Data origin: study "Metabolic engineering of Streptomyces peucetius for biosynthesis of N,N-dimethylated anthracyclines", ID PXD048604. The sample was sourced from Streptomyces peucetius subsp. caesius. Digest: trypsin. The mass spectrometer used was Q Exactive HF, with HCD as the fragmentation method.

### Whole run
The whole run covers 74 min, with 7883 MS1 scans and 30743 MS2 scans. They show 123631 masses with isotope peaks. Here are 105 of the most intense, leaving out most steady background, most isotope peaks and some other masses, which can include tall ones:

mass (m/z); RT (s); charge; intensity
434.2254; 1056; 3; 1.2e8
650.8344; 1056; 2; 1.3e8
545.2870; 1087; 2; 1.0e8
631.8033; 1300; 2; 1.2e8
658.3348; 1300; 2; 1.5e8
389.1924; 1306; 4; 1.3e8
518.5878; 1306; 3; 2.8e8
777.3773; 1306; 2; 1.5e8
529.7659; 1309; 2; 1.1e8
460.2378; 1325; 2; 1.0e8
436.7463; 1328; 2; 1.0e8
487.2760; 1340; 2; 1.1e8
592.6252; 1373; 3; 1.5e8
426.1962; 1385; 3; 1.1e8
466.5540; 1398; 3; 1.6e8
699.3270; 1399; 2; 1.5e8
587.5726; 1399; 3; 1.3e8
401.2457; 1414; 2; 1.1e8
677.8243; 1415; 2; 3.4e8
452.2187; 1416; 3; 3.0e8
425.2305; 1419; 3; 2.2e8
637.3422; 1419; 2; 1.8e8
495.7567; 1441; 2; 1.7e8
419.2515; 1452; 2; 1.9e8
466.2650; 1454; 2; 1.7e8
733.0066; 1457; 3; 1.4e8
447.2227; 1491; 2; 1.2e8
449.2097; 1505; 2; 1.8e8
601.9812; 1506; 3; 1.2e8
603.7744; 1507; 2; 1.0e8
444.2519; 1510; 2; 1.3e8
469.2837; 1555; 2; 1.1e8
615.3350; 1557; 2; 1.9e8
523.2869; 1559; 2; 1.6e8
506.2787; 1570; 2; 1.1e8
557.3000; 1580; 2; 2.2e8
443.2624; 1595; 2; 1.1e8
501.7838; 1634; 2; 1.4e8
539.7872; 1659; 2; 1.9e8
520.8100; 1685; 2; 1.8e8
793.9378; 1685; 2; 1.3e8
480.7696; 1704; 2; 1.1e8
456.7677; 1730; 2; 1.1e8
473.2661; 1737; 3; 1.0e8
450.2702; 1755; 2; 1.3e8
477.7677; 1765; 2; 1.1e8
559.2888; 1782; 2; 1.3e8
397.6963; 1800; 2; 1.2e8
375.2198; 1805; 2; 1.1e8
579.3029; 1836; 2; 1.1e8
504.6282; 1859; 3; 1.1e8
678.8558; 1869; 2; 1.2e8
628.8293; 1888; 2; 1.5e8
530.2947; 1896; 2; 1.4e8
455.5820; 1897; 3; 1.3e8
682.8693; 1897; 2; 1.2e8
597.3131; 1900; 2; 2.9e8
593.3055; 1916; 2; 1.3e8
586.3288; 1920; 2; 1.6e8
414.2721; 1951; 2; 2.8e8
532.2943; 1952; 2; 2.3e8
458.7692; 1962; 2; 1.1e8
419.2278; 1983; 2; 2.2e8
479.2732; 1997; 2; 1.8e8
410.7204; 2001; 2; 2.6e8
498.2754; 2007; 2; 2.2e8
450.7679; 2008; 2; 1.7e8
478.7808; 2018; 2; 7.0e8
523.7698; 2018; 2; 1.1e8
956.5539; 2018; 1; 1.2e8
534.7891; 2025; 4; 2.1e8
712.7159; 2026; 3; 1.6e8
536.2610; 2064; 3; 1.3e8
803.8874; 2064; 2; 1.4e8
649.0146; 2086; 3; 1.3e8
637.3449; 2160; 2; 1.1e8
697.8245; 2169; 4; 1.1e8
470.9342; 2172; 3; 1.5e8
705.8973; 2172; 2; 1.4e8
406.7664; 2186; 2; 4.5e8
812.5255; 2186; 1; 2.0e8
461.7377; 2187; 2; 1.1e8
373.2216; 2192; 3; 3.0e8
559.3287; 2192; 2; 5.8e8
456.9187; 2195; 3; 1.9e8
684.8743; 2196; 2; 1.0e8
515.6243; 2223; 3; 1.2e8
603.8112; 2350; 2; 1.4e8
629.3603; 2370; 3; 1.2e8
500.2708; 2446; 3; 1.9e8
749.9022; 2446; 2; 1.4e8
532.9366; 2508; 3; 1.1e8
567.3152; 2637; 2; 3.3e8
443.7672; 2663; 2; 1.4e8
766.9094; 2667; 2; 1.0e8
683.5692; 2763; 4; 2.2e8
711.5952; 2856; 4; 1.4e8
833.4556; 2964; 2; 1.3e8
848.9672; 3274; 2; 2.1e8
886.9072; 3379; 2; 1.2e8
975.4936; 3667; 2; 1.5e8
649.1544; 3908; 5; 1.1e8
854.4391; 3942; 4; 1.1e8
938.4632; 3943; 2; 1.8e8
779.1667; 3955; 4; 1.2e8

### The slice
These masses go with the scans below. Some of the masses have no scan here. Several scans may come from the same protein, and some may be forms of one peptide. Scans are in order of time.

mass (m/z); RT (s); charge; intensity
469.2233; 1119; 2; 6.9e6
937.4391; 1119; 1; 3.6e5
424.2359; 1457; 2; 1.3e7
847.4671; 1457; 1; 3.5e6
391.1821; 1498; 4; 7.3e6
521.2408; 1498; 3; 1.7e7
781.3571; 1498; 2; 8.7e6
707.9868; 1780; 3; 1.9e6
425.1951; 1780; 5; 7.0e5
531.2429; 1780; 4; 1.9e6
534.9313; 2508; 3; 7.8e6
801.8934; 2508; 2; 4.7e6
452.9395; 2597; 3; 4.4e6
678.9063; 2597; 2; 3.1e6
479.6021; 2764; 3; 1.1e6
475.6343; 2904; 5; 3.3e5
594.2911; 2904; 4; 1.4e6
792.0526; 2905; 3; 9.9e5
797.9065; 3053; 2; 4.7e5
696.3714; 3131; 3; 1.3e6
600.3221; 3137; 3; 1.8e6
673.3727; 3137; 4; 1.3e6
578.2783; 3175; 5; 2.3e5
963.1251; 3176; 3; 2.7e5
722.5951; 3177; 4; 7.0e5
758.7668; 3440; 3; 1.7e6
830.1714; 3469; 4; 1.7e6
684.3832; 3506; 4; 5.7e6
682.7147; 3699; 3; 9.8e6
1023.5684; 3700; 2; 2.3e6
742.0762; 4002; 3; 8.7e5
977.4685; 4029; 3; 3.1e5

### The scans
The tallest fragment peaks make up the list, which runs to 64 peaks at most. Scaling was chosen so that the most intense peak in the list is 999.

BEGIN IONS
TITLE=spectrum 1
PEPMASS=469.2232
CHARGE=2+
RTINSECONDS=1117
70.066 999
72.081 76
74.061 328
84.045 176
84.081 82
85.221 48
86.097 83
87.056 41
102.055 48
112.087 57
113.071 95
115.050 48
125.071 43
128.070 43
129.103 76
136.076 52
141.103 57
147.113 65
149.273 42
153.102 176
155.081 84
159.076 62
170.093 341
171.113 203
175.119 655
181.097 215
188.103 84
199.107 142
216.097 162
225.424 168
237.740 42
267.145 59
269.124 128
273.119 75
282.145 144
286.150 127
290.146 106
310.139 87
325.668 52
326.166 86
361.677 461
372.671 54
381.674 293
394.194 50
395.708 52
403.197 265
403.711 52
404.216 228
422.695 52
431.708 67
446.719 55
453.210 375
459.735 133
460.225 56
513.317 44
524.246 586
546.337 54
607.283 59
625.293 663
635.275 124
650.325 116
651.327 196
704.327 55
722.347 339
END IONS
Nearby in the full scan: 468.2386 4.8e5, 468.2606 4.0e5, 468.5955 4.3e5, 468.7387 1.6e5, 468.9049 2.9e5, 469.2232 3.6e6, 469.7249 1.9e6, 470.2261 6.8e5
Best match: GGTPTAYDR (confident)
Source protein: ATP-dependent 6-phosphofructokinase (pfkA, A0ABY6I228)
Labelled peaks:
m/z 70.066: imm P
m/z 74.061: imm T
m/z 87.056: a2
m/z 112.087: imm R-NH3
m/z 115.050: b2
m/z 136.076: imm Y
m/z 159.076: int. GT
m/z 171.113: int. TP-CO
m/z 175.119: y1
m/z 181.097: int. TP-H2O
m/z 188.103: a3
m/z 199.107: int. TP
m/z 216.097: b3
m/z 273.119: y2-NH3
m/z 290.146: y2
m/z 361.677: y6 2+
m/z 403.197: y7-H2O 2+
m/z 431.708: y8-H2O 2+
m/z 453.210: y3
m/z 524.246: y4
m/z 607.283: y5-H2O
m/z 625.293: y5
m/z 722.347: y6

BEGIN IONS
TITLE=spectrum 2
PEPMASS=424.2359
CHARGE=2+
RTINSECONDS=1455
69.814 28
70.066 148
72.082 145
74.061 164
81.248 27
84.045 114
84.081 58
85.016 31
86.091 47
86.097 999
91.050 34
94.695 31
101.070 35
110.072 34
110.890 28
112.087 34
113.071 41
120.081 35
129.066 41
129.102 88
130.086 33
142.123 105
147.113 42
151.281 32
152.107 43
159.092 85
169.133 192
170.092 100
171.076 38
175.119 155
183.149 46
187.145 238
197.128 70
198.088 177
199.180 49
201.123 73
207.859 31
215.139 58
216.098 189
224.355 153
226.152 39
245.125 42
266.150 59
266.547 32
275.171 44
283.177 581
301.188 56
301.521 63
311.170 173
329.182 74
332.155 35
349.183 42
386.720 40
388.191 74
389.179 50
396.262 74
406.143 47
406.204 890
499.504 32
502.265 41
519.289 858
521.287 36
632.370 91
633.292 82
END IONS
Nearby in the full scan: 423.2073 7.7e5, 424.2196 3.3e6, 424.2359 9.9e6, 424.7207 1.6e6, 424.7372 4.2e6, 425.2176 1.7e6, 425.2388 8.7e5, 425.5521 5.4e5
Best match: GGTILGSSR (confident)
Source protein: ATP-dependent 6-phosphofructokinase (pfkA, A0ABY6I228)
Labelled peaks:
m/z 74.061: imm T
m/z 86.097: imm L/I
m/z 112.087: imm R-NH3
m/z 175.119: y1
m/z 187.145: int. TI-CO
m/z 197.128: int. TI-H2O
m/z 198.088: b3-H2O
m/z 215.139: int. TI
m/z 216.098: b3
m/z 245.125: y2-NH3
m/z 301.188: a4
m/z 311.170: b4-H2O
m/z 329.182: b4
m/z 332.155: y3-NH3
m/z 349.183: y3
m/z 386.720: y8-H2O 2+
m/z 388.191: y4-H2O
m/z 389.179: y4-NH3
m/z 406.204: y4
m/z 502.265: y5-NH3
m/z 519.289: y5
m/z 632.370: y6

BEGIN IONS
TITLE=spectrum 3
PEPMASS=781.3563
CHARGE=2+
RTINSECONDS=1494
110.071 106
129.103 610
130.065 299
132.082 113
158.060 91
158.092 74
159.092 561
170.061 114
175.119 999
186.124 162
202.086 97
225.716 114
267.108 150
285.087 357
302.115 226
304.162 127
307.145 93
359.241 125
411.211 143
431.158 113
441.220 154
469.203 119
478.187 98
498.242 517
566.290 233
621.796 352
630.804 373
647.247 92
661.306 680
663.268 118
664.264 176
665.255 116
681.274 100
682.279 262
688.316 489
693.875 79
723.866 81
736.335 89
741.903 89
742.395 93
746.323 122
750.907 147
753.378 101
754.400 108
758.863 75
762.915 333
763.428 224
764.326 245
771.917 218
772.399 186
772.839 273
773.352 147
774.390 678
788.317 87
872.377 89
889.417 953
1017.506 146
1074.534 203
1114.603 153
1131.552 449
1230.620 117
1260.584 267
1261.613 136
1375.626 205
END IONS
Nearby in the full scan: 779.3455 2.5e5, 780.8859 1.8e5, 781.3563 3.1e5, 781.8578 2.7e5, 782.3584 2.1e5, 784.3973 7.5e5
Best match: WDEGGKDIYGHER (confident)
Source protein: ATP-dependent 6-phosphofructokinase (pfkA, A0ABY6I228)
Labelled peaks:
m/z 110.071: imm H
m/z 158.092: y1-NH3
m/z 159.092: imm W
m/z 175.119: y1
m/z 186.124: int. GK
m/z 267.108: int. HE
m/z 302.115: b2
m/z 304.162: y2
m/z 431.158: b3
m/z 441.220: y3
m/z 498.242: y4
m/z 621.796: y11-H2O 2+
m/z 630.804: y11 2+
m/z 661.306: y5
m/z 688.316: y12 2+
m/z 772.839: parent-NH3 2+
m/z 774.390: y6
m/z 788.317: b7
m/z 889.417: y7
m/z 1017.506: y8
m/z 1074.534: y9
m/z 1131.552: y10
m/z 1375.626: y12

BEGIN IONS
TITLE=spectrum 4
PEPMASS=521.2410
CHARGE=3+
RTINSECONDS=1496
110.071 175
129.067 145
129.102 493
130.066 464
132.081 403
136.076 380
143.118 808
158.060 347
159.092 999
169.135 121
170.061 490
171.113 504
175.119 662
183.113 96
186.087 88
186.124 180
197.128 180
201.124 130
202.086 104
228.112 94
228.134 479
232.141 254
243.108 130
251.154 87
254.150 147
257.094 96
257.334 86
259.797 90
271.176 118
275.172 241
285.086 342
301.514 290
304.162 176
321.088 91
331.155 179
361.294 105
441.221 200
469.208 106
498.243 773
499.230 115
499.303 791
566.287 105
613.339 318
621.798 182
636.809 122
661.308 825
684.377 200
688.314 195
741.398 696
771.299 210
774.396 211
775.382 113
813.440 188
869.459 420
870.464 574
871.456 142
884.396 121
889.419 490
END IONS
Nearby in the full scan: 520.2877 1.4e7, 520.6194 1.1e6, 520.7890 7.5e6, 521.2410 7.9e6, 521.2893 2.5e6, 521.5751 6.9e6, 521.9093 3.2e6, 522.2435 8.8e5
The same neutral mass as scan 3, in a different charge state and at about the same time. The peaks in common include scan 3's y1, y2, y3, y4, y5, y6, y7 and y12 2+.
Best match: WDEGGKDIYGHER (confident)
Source protein: ATP-dependent 6-phosphofructokinase (pfkA, A0ABY6I228)
Labelled peaks:
m/z 110.071: imm H
m/z 136.076: imm Y
m/z 159.092: imm W
m/z 175.119: y1
m/z 304.162: y2
m/z 331.155: y5 2+
m/z 441.221: y3
m/z 498.243: y4
m/z 566.287: y10 2+
m/z 621.798: y11-H2O 2+
m/z 661.308: y5
m/z 688.314: y12 2+
m/z 771.299: b7-NH3
m/z 774.396: y6
m/z 889.419: y7

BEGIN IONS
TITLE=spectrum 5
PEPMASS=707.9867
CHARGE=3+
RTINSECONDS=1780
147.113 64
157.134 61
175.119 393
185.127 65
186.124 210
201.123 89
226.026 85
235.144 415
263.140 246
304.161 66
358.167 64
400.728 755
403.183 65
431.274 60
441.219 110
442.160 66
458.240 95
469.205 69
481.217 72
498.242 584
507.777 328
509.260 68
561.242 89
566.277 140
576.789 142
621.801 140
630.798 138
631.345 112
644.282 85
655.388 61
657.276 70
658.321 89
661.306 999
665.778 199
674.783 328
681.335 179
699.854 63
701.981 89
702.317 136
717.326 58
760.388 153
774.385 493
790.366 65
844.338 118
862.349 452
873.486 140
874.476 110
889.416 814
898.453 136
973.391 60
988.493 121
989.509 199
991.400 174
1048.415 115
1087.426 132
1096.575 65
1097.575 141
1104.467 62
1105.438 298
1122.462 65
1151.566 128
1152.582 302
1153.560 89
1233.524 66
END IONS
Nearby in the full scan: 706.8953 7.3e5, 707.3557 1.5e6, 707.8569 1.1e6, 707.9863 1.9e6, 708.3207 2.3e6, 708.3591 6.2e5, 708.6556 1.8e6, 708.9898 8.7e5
Against scan 4, this peptide measures about 560.24 Da heavier. Recurring here: that scan's y1, y2, y3, y4, y5, y6, y7 and y10 2+.
Best match: EGSMRWDEGGKDIYGHER (confident)
Source protein: ATP-dependent 6-phosphofructokinase (pfkA, A0ABY6I228)
Labelled peaks:
m/z 175.119: y1
m/z 186.124: int. GK
m/z 304.161: y2
m/z 441.219: y3
m/z 481.217: y4-NH3
m/z 498.242: y4
m/z 509.260: y8 2+
m/z 561.242: b5
m/z 566.277: y10 2+
m/z 621.801: y11-H2O 2+
m/z 630.798: y11 2+
m/z 644.282: y5-NH3
m/z 661.306: y5
m/z 665.778: b12-H2O 2+
m/z 674.783: b12 2+
m/z 701.981: parent-H2O 3+
m/z 702.317: parent-NH3 3+
m/z 774.385: y6
m/z 844.338: b7-H2O
m/z 862.349: b7
m/z 889.416: y7
m/z 973.391: b8-H2O
m/z 991.400: b8
m/z 1048.415: b9
m/z 1087.426: b10-H2O
m/z 1105.438: b10
m/z 1233.524: b11

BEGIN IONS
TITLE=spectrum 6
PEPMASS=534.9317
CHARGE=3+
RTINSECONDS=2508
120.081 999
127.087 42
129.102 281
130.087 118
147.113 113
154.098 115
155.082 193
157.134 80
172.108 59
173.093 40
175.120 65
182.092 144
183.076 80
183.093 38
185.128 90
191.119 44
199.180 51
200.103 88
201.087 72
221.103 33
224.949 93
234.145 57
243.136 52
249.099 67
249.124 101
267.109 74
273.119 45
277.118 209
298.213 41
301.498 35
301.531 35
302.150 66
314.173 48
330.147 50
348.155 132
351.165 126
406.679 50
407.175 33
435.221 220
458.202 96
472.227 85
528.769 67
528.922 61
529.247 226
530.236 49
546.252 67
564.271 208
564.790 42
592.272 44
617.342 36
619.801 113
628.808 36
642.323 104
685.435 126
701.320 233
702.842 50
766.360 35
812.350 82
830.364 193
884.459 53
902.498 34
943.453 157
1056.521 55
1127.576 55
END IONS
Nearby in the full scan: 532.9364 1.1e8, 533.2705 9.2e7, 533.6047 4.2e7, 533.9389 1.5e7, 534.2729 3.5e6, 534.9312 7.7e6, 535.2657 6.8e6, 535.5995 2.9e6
Best match: QAFEALLEHESGGSK (confident)
Labelled peaks:
m/z 120.081: imm F
m/z 129.102: y1-H2O
m/z 130.087: y1-NH3
m/z 147.113: y1
m/z 157.134: int. AL-CO
m/z 172.108: a2
m/z 173.093: int. EA-CO
m/z 182.092: b2-H2O
m/z 183.076: b2-NH3
m/z 183.093: b2-H2O isotope
m/z 185.128: int. AL
m/z 200.103: b2
m/z 201.087: int. EA
m/z 234.145: y2
m/z 243.136: int. LE
m/z 249.099: int. EH-H2O
m/z 249.124: int. FE-CO
m/z 267.109: int. EH
m/z 277.118: int. FE
m/z 298.213: int. ALL
m/z 314.173: int. EAL
m/z 330.147: b3-NH3
m/z 348.155: int. AFE
m/z 351.165: y7 2+
m/z 406.679: y8-H2O 2+
m/z 407.175: y8-NH3 2+
m/z 435.221: y5
m/z 458.202: b4-H2O
m/z 472.227: y9 2+
m/z 528.769: y10 2+
m/z 528.922: parent-H2O 3+
m/z 529.247: parent-NH3 3+
m/z 546.252: y6-H2O
m/z 619.801: y12-H2O 2+
m/z 628.808: y12 2+
m/z 642.323: b6-H2O
m/z 701.320: y7
m/z 812.350: y8-H2O
m/z 830.364: y8
m/z 884.459: b8-H2O
m/z 943.453: y9
m/z 1056.521: y10
m/z 1127.576: y11

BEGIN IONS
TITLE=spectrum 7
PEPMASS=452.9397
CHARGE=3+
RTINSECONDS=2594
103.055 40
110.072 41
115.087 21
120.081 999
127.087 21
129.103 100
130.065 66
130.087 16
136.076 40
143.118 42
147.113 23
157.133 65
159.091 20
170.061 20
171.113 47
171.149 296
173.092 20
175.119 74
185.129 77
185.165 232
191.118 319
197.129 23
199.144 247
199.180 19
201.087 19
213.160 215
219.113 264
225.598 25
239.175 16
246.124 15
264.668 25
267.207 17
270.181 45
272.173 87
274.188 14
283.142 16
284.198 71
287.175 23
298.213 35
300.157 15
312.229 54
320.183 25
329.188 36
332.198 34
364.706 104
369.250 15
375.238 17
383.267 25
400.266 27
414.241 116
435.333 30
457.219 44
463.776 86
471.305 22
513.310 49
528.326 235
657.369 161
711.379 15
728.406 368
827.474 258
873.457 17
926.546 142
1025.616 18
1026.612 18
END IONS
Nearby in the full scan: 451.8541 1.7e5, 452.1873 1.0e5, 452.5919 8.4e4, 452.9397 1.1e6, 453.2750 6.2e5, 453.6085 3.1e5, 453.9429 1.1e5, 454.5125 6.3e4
Best match: FAIVVVAEGAKPR (confident)
Source protein: ATP-dependent 6-phosphofructokinase (pfkA, A0ABY6I228)
Labelled peaks:
m/z 120.081: imm F
m/z 143.118: int. VA-CO
m/z 157.133: int. AI-CO
m/z 171.113: int. VA
m/z 171.149: int. VV-CO
m/z 173.092: int. AE-CO
m/z 175.119: y1
m/z 185.129: int. AI
m/z 185.165: int. IV-CO
m/z 191.118: a2
m/z 199.144: int. VV
m/z 201.087: int. AE
m/z 213.160: int. IV
m/z 219.113: b2
m/z 264.668: y5 2+
m/z 270.181: int. VVA
m/z 272.173: y2
m/z 284.198: int. AIV
m/z 298.213: int. VVV
m/z 300.157: int. VAE
m/z 312.229: int. IVV
m/z 320.183: y6-H2O 2+
m/z 329.188: y6 2+
m/z 332.198: b3
m/z 364.706: y7 2+
m/z 369.250: int. VVVA
m/z 383.267: int. AIVV
m/z 400.266: y3
m/z 414.241: y8 2+
m/z 463.776: y9 2+
m/z 471.305: y4
m/z 513.310: y10 2+
m/z 528.326: y5
m/z 657.369: y6
m/z 711.379: y7-NH3
m/z 728.406: y7
m/z 827.474: y8
m/z 926.546: y9
m/z 1025.616: y10
m/z 1026.612: y10 isotope

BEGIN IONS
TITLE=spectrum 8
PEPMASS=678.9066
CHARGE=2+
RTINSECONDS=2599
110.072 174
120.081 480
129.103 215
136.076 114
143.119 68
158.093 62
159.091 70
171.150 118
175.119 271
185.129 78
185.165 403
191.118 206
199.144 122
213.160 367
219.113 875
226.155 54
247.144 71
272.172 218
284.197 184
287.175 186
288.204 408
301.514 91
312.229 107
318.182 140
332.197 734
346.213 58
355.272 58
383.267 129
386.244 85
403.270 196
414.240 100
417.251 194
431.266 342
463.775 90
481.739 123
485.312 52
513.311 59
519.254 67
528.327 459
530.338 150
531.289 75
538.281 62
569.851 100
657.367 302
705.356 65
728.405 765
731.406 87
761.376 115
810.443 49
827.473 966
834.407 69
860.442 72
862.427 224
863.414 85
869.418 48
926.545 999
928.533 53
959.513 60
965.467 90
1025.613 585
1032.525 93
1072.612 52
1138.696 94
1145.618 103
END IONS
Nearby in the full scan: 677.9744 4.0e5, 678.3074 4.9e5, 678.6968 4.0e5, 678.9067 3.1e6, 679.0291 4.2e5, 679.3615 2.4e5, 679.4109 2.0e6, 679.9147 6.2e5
The same neutral mass as scan 7, in a different charge state and at about the same time. Shared peaks include that scan's y6, y7, y8, y8 2+, y9, y9 2+, y10 and y10 2+.
Best match: FAIVVVAEGAKPR (confident)
Source protein: ATP-dependent 6-phosphofructokinase (pfkA, A0ABY6I228)
Labelled peaks:
m/z 120.081: imm F
m/z 158.093: y1-NH3
m/z 171.150: int. VV-CO
m/z 175.119: y1
m/z 185.129: int. AI
m/z 185.165: int. IV-CO
m/z 191.118: a2
m/z 199.144: int. VV
m/z 213.160: int. IV
m/z 219.113: b2
m/z 272.172: y2
m/z 284.197: int. AIV
m/z 312.229: int. IVV
m/z 332.197: b3
m/z 383.267: int. AIVV
m/z 403.270: a4
m/z 414.240: y8 2+
m/z 431.266: b4
m/z 463.775: y9 2+
m/z 513.311: y10 2+
m/z 528.327: y5
m/z 530.338: b5
m/z 569.851: y11 2+
m/z 657.367: y6
m/z 728.405: y7
m/z 810.443: y8-NH3
m/z 827.473: y8
m/z 926.545: y9
m/z 1025.613: y10
m/z 1138.696: y11
Probable co-eluting peptide: KPENDHLQLVETVGADIR [z=3] - b2 226.155, y2 288.204, y5 531.289, y7 731.406, b7 834.407, y9 959.513

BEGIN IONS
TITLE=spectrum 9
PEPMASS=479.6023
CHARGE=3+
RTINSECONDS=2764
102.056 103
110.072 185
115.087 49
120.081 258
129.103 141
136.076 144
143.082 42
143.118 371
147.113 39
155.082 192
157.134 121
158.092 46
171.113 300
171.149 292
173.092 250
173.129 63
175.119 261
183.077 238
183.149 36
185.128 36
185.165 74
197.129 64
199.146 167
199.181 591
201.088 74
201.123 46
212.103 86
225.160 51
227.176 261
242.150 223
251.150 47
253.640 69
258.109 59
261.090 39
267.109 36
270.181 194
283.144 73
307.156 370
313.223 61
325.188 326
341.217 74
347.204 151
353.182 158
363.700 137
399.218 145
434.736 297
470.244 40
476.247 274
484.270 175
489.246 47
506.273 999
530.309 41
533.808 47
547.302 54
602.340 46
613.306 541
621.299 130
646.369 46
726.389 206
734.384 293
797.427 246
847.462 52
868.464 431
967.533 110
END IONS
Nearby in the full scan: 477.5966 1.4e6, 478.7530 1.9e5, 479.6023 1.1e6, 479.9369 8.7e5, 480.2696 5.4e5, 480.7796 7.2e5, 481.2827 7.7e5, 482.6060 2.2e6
Best match: EAGLVVAAIHEATR (confident)
Source protein: Methionine aminopeptidase (map, A0ABY6ID29)
Labelled peaks:
m/z 102.056: a1
m/z 110.072: imm H
m/z 115.087: int. AA-CO
m/z 143.082: int. AA
m/z 143.118: int. GL-CO
m/z 157.134: int. AI-CO
m/z 158.092: y1-NH3
m/z 171.113: int. GL
m/z 171.149: int. VV-CO
m/z 173.092: a2
m/z 175.119: y1
m/z 183.077: b2-H2O
m/z 185.128: int. AI
m/z 199.146: int. VV
m/z 201.088: b2
m/z 242.150: int. AGL
m/z 251.150: int. IH
m/z 258.109: b3
m/z 267.109: int. HE
m/z 270.181: int. GLV
m/z 307.156: y5 2+
m/z 341.217: int. AGLV
m/z 347.204: y3
m/z 353.182: b4-H2O
m/z 363.700: y6 2+
m/z 399.218: y7 2+
m/z 434.736: y8 2+
m/z 476.247: y4
m/z 484.270: y9 2+
m/z 533.808: y10 2+
m/z 613.306: y5
m/z 726.389: y6
m/z 797.427: y7
m/z 868.464: y8
m/z 967.533: y9

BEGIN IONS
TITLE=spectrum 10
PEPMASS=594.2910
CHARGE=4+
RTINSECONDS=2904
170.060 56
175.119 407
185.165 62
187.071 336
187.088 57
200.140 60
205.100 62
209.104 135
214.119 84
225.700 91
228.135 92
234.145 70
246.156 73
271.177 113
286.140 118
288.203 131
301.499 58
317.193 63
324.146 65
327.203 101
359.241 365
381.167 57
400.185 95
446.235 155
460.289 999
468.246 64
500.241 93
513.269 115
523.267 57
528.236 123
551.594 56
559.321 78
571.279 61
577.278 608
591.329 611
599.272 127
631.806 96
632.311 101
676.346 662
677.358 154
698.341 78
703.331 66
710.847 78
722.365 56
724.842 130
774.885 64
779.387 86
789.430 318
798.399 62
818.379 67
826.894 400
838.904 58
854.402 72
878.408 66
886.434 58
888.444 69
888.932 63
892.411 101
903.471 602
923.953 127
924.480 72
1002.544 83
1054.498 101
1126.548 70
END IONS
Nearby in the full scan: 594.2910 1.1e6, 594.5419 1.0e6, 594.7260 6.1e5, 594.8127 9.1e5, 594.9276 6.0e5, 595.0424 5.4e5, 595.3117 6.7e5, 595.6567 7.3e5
Best match: FGWHAVEAAHRGEFGMMTALR (confident)
Source protein: ATP-dependent 6-phosphofructokinase (pfkA, A0ABY6I228)
Labelled peaks:
m/z 175.119: y1
m/z 187.071: int. GE
m/z 187.088: b2-H2O
m/z 205.100: b2
m/z 209.104: int. HA
m/z 271.177: y2-NH3
m/z 288.203: y2
m/z 324.146: int. WH
m/z 359.241: y3
m/z 381.167: int. GWH
m/z 460.289: y4
m/z 500.241: a4
m/z 528.236: b4
m/z 551.594: b15 3+
m/z 571.279: a5
m/z 591.329: y5
m/z 599.272: b5
m/z 631.806: b11 2+
m/z 632.311: b11 2+ isotope
m/z 698.341: b6
m/z 722.365: y6
m/z 724.842: b13 2+
m/z 779.387: y7
m/z 818.379: b15-NH3 2+
m/z 826.894: b15 2+
m/z 838.904: y15 2+
m/z 888.444: y16 2+
m/z 892.411: b16 2+
m/z 923.953: y17 2+

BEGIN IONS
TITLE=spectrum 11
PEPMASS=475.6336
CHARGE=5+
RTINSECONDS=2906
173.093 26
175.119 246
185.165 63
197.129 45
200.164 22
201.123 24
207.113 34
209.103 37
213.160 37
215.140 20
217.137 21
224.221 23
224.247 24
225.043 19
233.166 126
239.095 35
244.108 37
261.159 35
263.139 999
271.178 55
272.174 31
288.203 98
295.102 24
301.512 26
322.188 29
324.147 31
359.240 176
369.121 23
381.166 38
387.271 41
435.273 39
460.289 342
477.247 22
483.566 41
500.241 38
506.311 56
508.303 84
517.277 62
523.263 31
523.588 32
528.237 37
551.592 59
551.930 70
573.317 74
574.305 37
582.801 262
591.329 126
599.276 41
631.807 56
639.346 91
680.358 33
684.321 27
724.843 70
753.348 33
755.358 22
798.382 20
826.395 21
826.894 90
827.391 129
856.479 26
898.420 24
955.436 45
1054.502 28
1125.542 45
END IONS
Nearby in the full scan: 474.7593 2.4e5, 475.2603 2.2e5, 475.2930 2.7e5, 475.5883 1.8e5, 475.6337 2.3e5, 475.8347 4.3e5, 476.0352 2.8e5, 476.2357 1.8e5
The same neutral mass as scan 10, in a different charge state and at about the same time. Recurring here: scan 10's b13 2+, b15 2+, b15 3+, y1, y2, y3, y4 and y5.
Best match: FGWHAVEAAHRGEFGMMTALR (confident)
Source protein: ATP-dependent 6-phosphofructokinase (pfkA, A0ABY6I228)
Labelled peaks:
m/z 175.119: y1
m/z 271.178: y2-NH3
m/z 288.203: y2
m/z 359.240: y3
m/z 381.166: int. GWH
m/z 460.289: y4
m/z 483.566: b13 3+
m/z 500.241: a4
m/z 528.237: b4
m/z 551.592: b15 3+
m/z 551.930: b15 3+ isotope
m/z 573.317: y5-H2O
m/z 574.305: y5-NH3
m/z 591.329: y5
m/z 599.276: b5
m/z 631.807: b11 2+
m/z 724.843: b13 2+
m/z 798.382: b14 2+
m/z 826.894: b15 2+
m/z 827.391: b7
m/z 898.420: b8

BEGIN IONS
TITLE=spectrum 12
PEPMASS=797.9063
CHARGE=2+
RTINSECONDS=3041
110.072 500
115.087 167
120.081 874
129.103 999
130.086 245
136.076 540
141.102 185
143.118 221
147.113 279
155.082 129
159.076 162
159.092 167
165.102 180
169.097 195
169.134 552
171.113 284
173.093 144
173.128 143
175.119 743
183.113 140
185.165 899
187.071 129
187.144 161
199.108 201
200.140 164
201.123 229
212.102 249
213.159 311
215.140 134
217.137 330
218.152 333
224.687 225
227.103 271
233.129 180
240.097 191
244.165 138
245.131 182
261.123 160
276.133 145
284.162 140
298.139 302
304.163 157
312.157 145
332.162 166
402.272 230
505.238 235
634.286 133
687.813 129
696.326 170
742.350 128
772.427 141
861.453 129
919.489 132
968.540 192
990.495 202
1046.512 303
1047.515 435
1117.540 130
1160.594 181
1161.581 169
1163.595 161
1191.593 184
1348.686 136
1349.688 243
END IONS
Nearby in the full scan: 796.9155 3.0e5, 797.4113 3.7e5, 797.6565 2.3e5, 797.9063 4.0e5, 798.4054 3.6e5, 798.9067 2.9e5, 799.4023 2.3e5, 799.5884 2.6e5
Best match: unknown

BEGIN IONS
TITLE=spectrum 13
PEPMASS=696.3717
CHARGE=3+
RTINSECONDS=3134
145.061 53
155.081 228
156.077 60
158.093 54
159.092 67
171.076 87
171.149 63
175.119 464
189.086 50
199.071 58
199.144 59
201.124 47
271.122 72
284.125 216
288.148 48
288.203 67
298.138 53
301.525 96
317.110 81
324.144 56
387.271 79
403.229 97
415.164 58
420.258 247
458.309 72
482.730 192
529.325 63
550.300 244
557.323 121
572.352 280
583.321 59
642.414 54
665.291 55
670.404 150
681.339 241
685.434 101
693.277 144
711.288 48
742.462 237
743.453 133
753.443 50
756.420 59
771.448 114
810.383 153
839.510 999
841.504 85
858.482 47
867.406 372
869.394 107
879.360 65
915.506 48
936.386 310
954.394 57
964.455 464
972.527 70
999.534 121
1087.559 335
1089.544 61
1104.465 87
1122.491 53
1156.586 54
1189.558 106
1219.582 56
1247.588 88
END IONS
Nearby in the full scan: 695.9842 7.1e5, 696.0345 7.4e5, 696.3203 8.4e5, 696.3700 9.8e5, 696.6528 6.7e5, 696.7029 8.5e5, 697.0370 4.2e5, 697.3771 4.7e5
Best match: MRIGVLTSGGDC[Carbamidomethyl]PGLNAVIR picked at isotope +1 (confident)
Source protein: ATP-dependent 6-phosphofructokinase (pfkA, A0ABY6I228)
Labelled peaks:
m/z 145.061: int. SG
m/z 155.081: int. PG
m/z 158.093: y1-NH3
m/z 171.076: int. TS-H2O
m/z 175.119: y1
m/z 189.086: int. TS
m/z 201.124: b3 2+
m/z 271.122: b2-NH3
m/z 288.148: b2
m/z 288.203: y2
m/z 317.110: int. SGGD
m/z 387.271: y3
m/z 420.258: y8 2+
m/z 458.309: y4
m/z 529.325: a5
m/z 557.323: b5
m/z 572.352: y5
m/z 642.414: a6
m/z 670.404: b6
m/z 685.434: y6
m/z 742.462: y7
m/z 753.443: b7-H2O
m/z 771.448: b7
m/z 839.510: y8
m/z 858.482: b8
m/z 915.506: b9
m/z 972.527: b10
m/z 999.534: y9
m/z 1087.559: b11
m/z 1247.588: b12

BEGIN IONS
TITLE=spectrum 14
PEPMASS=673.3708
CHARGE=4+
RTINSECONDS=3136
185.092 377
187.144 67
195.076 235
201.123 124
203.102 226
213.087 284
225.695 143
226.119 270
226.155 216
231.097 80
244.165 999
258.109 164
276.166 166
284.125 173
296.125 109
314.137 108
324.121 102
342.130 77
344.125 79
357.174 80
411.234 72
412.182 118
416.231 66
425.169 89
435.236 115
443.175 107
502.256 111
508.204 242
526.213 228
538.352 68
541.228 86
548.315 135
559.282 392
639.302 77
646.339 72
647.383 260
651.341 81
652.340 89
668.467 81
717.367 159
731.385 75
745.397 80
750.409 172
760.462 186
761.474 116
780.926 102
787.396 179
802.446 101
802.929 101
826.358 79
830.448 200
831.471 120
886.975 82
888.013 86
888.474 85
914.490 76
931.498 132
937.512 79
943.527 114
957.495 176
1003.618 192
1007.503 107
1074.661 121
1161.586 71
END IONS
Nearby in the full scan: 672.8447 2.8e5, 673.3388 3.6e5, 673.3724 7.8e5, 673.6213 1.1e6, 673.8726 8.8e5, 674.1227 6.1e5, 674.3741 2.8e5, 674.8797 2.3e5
Best match: ETETTLAFRDINPQAPTHVLVIPK (possible)
Labelled peaks:
m/z 203.102: a2
m/z 213.087: b2-H2O
m/z 226.155: y2-H2O
m/z 231.097: b2
m/z 244.165: y2
m/z 342.130: b3-H2O
m/z 435.236: int. PTHV
m/z 443.175: b4-H2O
m/z 548.315: int. PTHVL
m/z 647.383: int. PTHVLV
m/z 668.467: y6
m/z 1003.618: y9
m/z 1074.661: y10

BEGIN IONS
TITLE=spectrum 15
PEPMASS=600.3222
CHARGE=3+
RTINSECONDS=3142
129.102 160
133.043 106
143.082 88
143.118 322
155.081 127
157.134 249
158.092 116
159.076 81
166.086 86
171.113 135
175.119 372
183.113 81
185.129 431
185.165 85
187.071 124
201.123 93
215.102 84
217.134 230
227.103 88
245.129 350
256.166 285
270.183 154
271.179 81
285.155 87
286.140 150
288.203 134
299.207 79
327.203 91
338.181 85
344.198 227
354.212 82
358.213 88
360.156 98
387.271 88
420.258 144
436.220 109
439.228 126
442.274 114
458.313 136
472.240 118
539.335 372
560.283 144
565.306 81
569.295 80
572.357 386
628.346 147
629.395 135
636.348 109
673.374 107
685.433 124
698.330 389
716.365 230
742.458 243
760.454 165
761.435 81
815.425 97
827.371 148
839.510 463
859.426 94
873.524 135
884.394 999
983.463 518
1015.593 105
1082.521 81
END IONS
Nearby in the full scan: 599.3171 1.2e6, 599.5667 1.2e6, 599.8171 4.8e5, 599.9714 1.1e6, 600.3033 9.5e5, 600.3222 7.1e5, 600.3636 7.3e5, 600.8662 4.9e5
Best match: IGVLTSGGDC[Carbamidomethyl]PGLNAVIR (confident)
Source protein: ATP-dependent 6-phosphofructokinase (pfkA, A0ABY6I228)
Labelled peaks:
m/z 133.043: imm C(cam)
m/z 143.118: a2
m/z 158.092: y1-NH3
m/z 171.113: b2
m/z 175.119: y1
m/z 270.183: b3
m/z 271.179: y2-NH3
m/z 285.155: int. GLN
m/z 288.203: y2
m/z 387.271: y3
m/z 420.258: y8 2+
m/z 458.313: y4
m/z 572.357: y5
m/z 685.433: y6
m/z 742.458: y7
m/z 839.510: y8
Probable co-eluting peptide: LAAALMGIQAIK [z=2] - b2 185.129, b3 256.166, b4 327.203, b7 628.346, y6 629.395, y8 873.524, y10 1015.593

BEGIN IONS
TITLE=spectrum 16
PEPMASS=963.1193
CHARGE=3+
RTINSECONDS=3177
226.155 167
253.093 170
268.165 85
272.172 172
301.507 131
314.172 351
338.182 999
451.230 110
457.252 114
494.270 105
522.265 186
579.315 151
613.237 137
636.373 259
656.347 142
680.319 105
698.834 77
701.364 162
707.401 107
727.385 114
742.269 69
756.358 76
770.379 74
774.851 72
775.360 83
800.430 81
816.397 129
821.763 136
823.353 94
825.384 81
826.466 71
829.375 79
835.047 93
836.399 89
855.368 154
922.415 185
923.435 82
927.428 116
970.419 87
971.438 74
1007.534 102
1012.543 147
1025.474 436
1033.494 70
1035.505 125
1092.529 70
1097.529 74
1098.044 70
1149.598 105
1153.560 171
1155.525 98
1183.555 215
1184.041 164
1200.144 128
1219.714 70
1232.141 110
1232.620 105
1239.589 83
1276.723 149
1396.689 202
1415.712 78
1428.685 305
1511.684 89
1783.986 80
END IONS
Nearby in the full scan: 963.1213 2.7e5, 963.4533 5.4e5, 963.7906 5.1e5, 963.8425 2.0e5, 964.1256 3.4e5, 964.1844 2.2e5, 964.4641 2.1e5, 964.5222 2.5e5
Best match: AVVDHGDEVIGFHDGWKGLLEC[Carbamidomethyl]DYR (confident)
Source protein: ATP-dependent 6-phosphofructokinase (pfkA, A0ABY6I228)
Labelled peaks:
m/z 314.172: int. VVD
m/z 338.182: y2
m/z 451.230: int. VVDH
m/z 494.270: a5
m/z 522.265: b5
m/z 613.237: y4
m/z 698.834: y11 2+
m/z 742.269: y5
m/z 756.358: y12 2+
m/z 774.851: b15 2+
m/z 823.353: b8
m/z 855.368: y6
m/z 922.415: b9
m/z 923.435: b17-NH3 2+
m/z 1025.474: y8
m/z 1035.505: b10
m/z 1092.529: b11
m/z 1097.529: y18 2+
m/z 1153.560: y9
m/z 1183.555: y20 2+
m/z 1239.589: b12
m/z 1396.689: y11
m/z 1511.684: y12

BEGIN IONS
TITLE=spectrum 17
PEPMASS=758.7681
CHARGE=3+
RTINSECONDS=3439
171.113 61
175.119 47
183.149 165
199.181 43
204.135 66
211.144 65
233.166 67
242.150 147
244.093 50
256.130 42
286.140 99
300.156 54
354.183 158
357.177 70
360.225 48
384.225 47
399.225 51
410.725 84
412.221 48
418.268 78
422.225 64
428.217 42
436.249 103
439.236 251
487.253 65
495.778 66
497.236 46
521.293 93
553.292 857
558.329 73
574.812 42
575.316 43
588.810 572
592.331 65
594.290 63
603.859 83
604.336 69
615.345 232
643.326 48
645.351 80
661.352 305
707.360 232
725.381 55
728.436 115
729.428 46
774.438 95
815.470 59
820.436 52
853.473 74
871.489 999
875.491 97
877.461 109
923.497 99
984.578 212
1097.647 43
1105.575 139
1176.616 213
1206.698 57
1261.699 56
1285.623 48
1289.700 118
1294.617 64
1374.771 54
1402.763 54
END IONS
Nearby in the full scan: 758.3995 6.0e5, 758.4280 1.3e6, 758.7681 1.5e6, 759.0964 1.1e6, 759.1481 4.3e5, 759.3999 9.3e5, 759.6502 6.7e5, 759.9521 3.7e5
Best match: ARGHVADLGLDAIIPIGGEGTLK picked at isotope +1 (probable)
Source protein: ATP-dependent 6-phosphofructokinase (pfkA, A0ABY6I228)
Labelled peaks:
m/z 171.113: int. VA
m/z 183.149: int. IP-CO
m/z 211.144: int. IP
m/z 244.093: int. GGE
m/z 286.140: int. VAD
m/z 300.156: int. ADL
m/z 354.183: b7 2+
m/z 357.177: int. ADLG
m/z 399.225: int. VADL
m/z 410.725: b8 2+
m/z 418.268: y4
m/z 422.225: b4
m/z 436.249: y9 2+
m/z 439.236: b9 2+
m/z 495.778: b10 2+
m/z 521.293: b5
m/z 553.292: b11 2+
m/z 588.810: b12 2+
m/z 592.331: b6
m/z 604.336: y6
m/z 645.351: b13 2+
m/z 661.352: y7
m/z 707.360: b7
m/z 774.438: y8
m/z 820.436: b8
m/z 853.473: y9-H2O
m/z 871.489: y9
m/z 877.461: b9
m/z 984.578: y10
m/z 1097.647: y11
m/z 1105.575: b11
m/z 1176.616: b12
m/z 1261.699: a13
m/z 1289.700: b13
m/z 1402.763: b14

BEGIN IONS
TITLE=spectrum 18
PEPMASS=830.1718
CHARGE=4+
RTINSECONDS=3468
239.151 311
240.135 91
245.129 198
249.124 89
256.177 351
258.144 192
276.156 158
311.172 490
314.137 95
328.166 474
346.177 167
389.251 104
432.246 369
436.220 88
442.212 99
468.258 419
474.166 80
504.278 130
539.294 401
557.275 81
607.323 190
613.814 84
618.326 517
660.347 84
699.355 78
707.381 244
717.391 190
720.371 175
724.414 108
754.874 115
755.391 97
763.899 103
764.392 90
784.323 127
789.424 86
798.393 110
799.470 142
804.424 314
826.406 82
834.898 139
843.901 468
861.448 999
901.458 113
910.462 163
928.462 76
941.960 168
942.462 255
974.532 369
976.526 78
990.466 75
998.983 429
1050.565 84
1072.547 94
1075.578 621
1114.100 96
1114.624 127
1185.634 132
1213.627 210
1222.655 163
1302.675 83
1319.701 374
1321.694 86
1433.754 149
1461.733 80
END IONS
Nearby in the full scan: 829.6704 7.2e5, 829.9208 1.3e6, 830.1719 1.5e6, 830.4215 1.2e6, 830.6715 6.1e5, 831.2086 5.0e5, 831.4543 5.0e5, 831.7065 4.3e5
Best match: VRPDAPAKSQYPESC[Carbamidomethyl]PVNPFTLGSVWGVEK picked at isotope +2 (confident)
Labelled peaks:
m/z 239.151: b2-NH3
m/z 240.135: int. APA
m/z 245.129: int. PF
m/z 249.124: int. FT
m/z 256.177: b2
m/z 258.144: y2-H2O
m/z 276.156: y2
m/z 311.172: int. PVN
m/z 314.137: int. PES
m/z 328.166: int. PFT-H2O
m/z 346.177: int. PFT
m/z 432.246: y4
m/z 468.258: b4
m/z 474.166: int. PESC[Carbamidomethyl]
m/z 539.294: b5
m/z 607.323: b11 2+
m/z 618.326: y5
m/z 707.381: b7
m/z 717.391: y6
m/z 720.371: b13 2+
m/z 754.874: b14-H2O 2+
m/z 804.424: y7
m/z 834.898: b15-H2O 2+
m/z 843.901: b15 2+
m/z 861.448: y8
m/z 941.960: b17 2+
m/z 942.462: b17 2+ isotope
m/z 974.532: y9
m/z 990.466: b18-NH3 2+
m/z 998.983: b18 2+
m/z 1050.565: b10
m/z 1075.578: y10
m/z 1185.634: a11
m/z 1213.627: b11
m/z 1222.655: y11
m/z 1302.675: y12-NH3
m/z 1319.701: y12
m/z 1433.754: y13

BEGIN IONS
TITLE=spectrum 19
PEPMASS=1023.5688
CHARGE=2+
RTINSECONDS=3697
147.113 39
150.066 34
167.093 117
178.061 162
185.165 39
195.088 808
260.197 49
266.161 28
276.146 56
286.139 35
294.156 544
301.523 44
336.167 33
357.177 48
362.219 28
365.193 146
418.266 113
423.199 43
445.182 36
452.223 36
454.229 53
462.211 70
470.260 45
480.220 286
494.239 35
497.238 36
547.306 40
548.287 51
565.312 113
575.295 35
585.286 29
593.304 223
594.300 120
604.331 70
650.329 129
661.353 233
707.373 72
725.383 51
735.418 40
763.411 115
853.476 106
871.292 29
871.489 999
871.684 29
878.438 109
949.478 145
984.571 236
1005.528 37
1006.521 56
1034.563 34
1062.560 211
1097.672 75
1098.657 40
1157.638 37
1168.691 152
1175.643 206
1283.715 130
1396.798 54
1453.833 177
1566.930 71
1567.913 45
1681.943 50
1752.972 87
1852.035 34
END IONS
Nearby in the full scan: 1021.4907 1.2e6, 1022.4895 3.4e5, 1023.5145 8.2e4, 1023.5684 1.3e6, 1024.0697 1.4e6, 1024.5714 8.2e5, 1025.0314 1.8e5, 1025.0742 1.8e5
Best match: GHVADLGLDAIIPIGGEGTLK (confident)
Source protein: ATP-dependent 6-phosphofructokinase (pfkA, A0ABY6I228)
Labelled peaks:
m/z 147.113: y1
m/z 167.093: a2
m/z 195.088: b2
m/z 260.197: y2
m/z 266.161: a3
m/z 276.146: b3-H2O
m/z 286.139: int. VAD
m/z 294.156: b3
m/z 357.177: int. ADLG
m/z 365.193: b4
m/z 418.266: y4
m/z 423.199: int. HVAD
m/z 452.223: a5
m/z 454.229: int. PIGGE
m/z 462.211: b5-H2O
m/z 480.220: b5
m/z 547.306: y5
m/z 565.312: a6
m/z 575.295: b6-H2O
m/z 593.304: b6
m/z 604.331: y6
m/z 650.329: b7
m/z 661.353: y7
m/z 735.418: a8
m/z 763.411: b8
m/z 853.476: y9-H2O
m/z 871.489: y9
m/z 878.438: b9
m/z 949.478: b10
m/z 984.571: y10
m/z 1034.563: a11
m/z 1062.560: b11
m/z 1157.638: b12-H2O
m/z 1168.691: y12
m/z 1175.643: b12
m/z 1283.715: y13
m/z 1396.798: y14
m/z 1453.833: y15
m/z 1566.930: y16
m/z 1681.943: y17
m/z 1752.972: y18
m/z 1852.035: y19

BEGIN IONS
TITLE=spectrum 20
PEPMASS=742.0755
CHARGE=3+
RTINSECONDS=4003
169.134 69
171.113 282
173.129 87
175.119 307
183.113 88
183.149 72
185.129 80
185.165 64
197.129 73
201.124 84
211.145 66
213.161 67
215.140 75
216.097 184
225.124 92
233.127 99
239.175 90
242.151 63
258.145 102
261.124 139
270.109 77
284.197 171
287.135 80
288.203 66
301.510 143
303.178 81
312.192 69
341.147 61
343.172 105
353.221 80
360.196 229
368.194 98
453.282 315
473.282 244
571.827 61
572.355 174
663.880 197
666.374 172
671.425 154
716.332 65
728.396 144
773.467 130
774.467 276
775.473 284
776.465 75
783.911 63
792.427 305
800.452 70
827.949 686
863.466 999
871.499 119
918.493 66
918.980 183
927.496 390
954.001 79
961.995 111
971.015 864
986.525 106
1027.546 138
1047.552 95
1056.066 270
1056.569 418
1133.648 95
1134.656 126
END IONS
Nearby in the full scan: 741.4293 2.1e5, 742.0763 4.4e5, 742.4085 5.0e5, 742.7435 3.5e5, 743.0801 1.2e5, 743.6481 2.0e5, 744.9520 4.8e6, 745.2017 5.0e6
Best match: LGLSQAAQEALRDAEVVIGGAR (confident)
Labelled peaks:
m/z 171.113: b2
m/z 173.129: int. LS-CO
m/z 175.119: y1
m/z 183.113: int. LS-H2O
m/z 185.129: int. AL
m/z 185.165: int. VI-CO
m/z 201.124: int. LS
m/z 213.161: int. VI
m/z 216.097: int. SQ
m/z 258.145: int. GLS
m/z 284.197: b3
m/z 287.135: int. SQA
m/z 303.178: y3
m/z 343.172: y4-NH3
m/z 353.221: b4-H2O
m/z 360.196: y4
m/z 473.282: y5
m/z 571.827: y11 2+
m/z 572.355: y6
m/z 663.880: y13 2+
m/z 671.425: y7
m/z 728.396: y14 2+
m/z 783.911: y15-NH3 2+
m/z 792.427: y15 2+
m/z 800.452: y8
m/z 827.949: y16 2+
m/z 863.466: y17 2+
m/z 871.499: y9
m/z 918.493: y18-H2O 2+
m/z 918.980: y18-NH3 2+
m/z 927.496: y18 2+
m/z 961.995: y19-H2O 2+
m/z 971.015: y19 2+
m/z 986.525: y10
m/z 1027.546: y20 2+
m/z 1047.552: y21-NH3 2+
m/z 1056.066: y21 2+
m/z 1056.569: y21 2+ isotope

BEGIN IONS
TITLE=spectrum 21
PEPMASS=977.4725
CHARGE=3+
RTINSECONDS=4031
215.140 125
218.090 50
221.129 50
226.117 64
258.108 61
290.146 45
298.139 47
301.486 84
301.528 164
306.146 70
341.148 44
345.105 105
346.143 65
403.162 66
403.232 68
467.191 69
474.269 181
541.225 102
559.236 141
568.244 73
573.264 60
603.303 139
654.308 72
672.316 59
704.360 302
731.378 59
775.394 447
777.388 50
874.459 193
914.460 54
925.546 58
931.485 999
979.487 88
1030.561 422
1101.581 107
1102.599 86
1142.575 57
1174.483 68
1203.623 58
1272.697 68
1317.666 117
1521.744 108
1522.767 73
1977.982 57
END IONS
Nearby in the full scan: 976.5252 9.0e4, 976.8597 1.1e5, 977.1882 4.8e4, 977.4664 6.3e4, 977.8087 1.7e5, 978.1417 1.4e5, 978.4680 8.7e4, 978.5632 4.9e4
Best match: TIDNDISSTDVTFGFDTAVGVATEALDR (confident)
Source protein: ATP-dependent 6-phosphofructokinase (pfkA, A0ABY6I228)
Labelled peaks:
m/z 215.140: b2
m/z 290.146: y2
m/z 306.146: int. TFG
m/z 345.105: int. DND
m/z 403.232: y3
m/z 467.191: int. FGFD
m/z 474.269: y4
m/z 541.225: b5-H2O
m/z 559.236: b5
m/z 603.303: y5
m/z 654.308: b6-H2O
m/z 672.316: b6
m/z 704.360: y6
m/z 775.394: y7
m/z 874.459: y8
m/z 914.460: y9-NH3
m/z 931.485: y9
m/z 1030.561: y10
m/z 1101.581: y11
m/z 1317.666: y13
m/z 1521.744: y15

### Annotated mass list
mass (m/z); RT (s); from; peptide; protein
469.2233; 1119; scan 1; GGTPTAYDR; pfkA
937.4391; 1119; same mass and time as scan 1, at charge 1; GGTPTAYDR; pfkA
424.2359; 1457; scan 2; GGTILGSSR; pfkA
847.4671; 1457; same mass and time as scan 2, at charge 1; GGTILGSSR; pfkA
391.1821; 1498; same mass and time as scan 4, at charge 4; WDEGGKDIYGHER; pfkA
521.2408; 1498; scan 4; WDEGGKDIYGHER; pfkA
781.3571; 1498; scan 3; WDEGGKDIYGHER; pfkA
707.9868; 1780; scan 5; EGSMRWDEGGKDIYGHER; pfkA
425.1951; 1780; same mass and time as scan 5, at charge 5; EGSMRWDEGGKDIYGHER; pfkA
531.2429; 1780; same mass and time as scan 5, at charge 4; EGSMRWDEGGKDIYGHER; pfkA
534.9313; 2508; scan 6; QAFEALLEHESGGSK; -
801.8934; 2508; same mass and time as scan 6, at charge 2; QAFEALLEHESGGSK; -
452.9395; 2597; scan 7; FAIVVVAEGAKPR; pfkA
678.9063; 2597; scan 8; FAIVVVAEGAKPR; pfkA
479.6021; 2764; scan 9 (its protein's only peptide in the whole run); EAGLVVAAIHEATR; map (rests on one peptide)
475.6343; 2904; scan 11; FGWHAVEAAHRGEFGMMTALR; pfkA
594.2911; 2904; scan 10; FGWHAVEAAHRGEFGMMTALR; pfkA
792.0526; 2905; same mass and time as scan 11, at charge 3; FGWHAVEAAHRGEFGMMTALR; pfkA
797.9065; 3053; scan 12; unknown; -
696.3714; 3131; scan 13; MRIGVLTSGGDC[Carbamidomethyl]PGLNAVIR picked at isotope +1; pfkA
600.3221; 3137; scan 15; IGVLTSGGDC[Carbamidomethyl]PGLNAVIR; pfkA
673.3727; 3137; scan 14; ETETTLAFRDINPQAPTHVLVIPK (uncertain); -
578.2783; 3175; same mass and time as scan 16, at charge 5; AVVDHGDEVIGFHDGWKGLLEC[Carbamidomethyl]DYR; pfkA
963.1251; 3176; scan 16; AVVDHGDEVIGFHDGWKGLLEC[Carbamidomethyl]DYR; pfkA
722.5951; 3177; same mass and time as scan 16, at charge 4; AVVDHGDEVIGFHDGWKGLLEC[Carbamidomethyl]DYR; pfkA
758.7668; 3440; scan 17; ARGHVADLGLDAIIPIGGEGTLK picked at isotope +1; pfkA
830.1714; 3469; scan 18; VRPDAPAKSQYPESC[Carbamidomethyl]PVNPFTLGSVWGVEK picked at isotope +2; -
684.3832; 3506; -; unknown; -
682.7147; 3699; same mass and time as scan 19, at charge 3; GHVADLGLDAIIPIGGEGTLK; pfkA
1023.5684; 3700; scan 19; GHVADLGLDAIIPIGGEGTLK; pfkA
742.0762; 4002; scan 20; LGLSQAAQEALRDAEVVIGGAR; -
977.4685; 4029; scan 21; TIDNDISSTDVTFGFDTAVGVATEALDR; pfkA

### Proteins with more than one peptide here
- Scans 1, 2, 3, 4, 5, 7, 8, 10, 11, 13, 15, 16, 17, 19 and 21: 12 peptides of ATP-dependent 6-phosphofructokinase (pfkA, A0ABY6I228). These scans cover residues 1-20, 26-50, 64-72, 85-107, 125-152, 215-245, 276-284 and 290-310 of its 341 residues.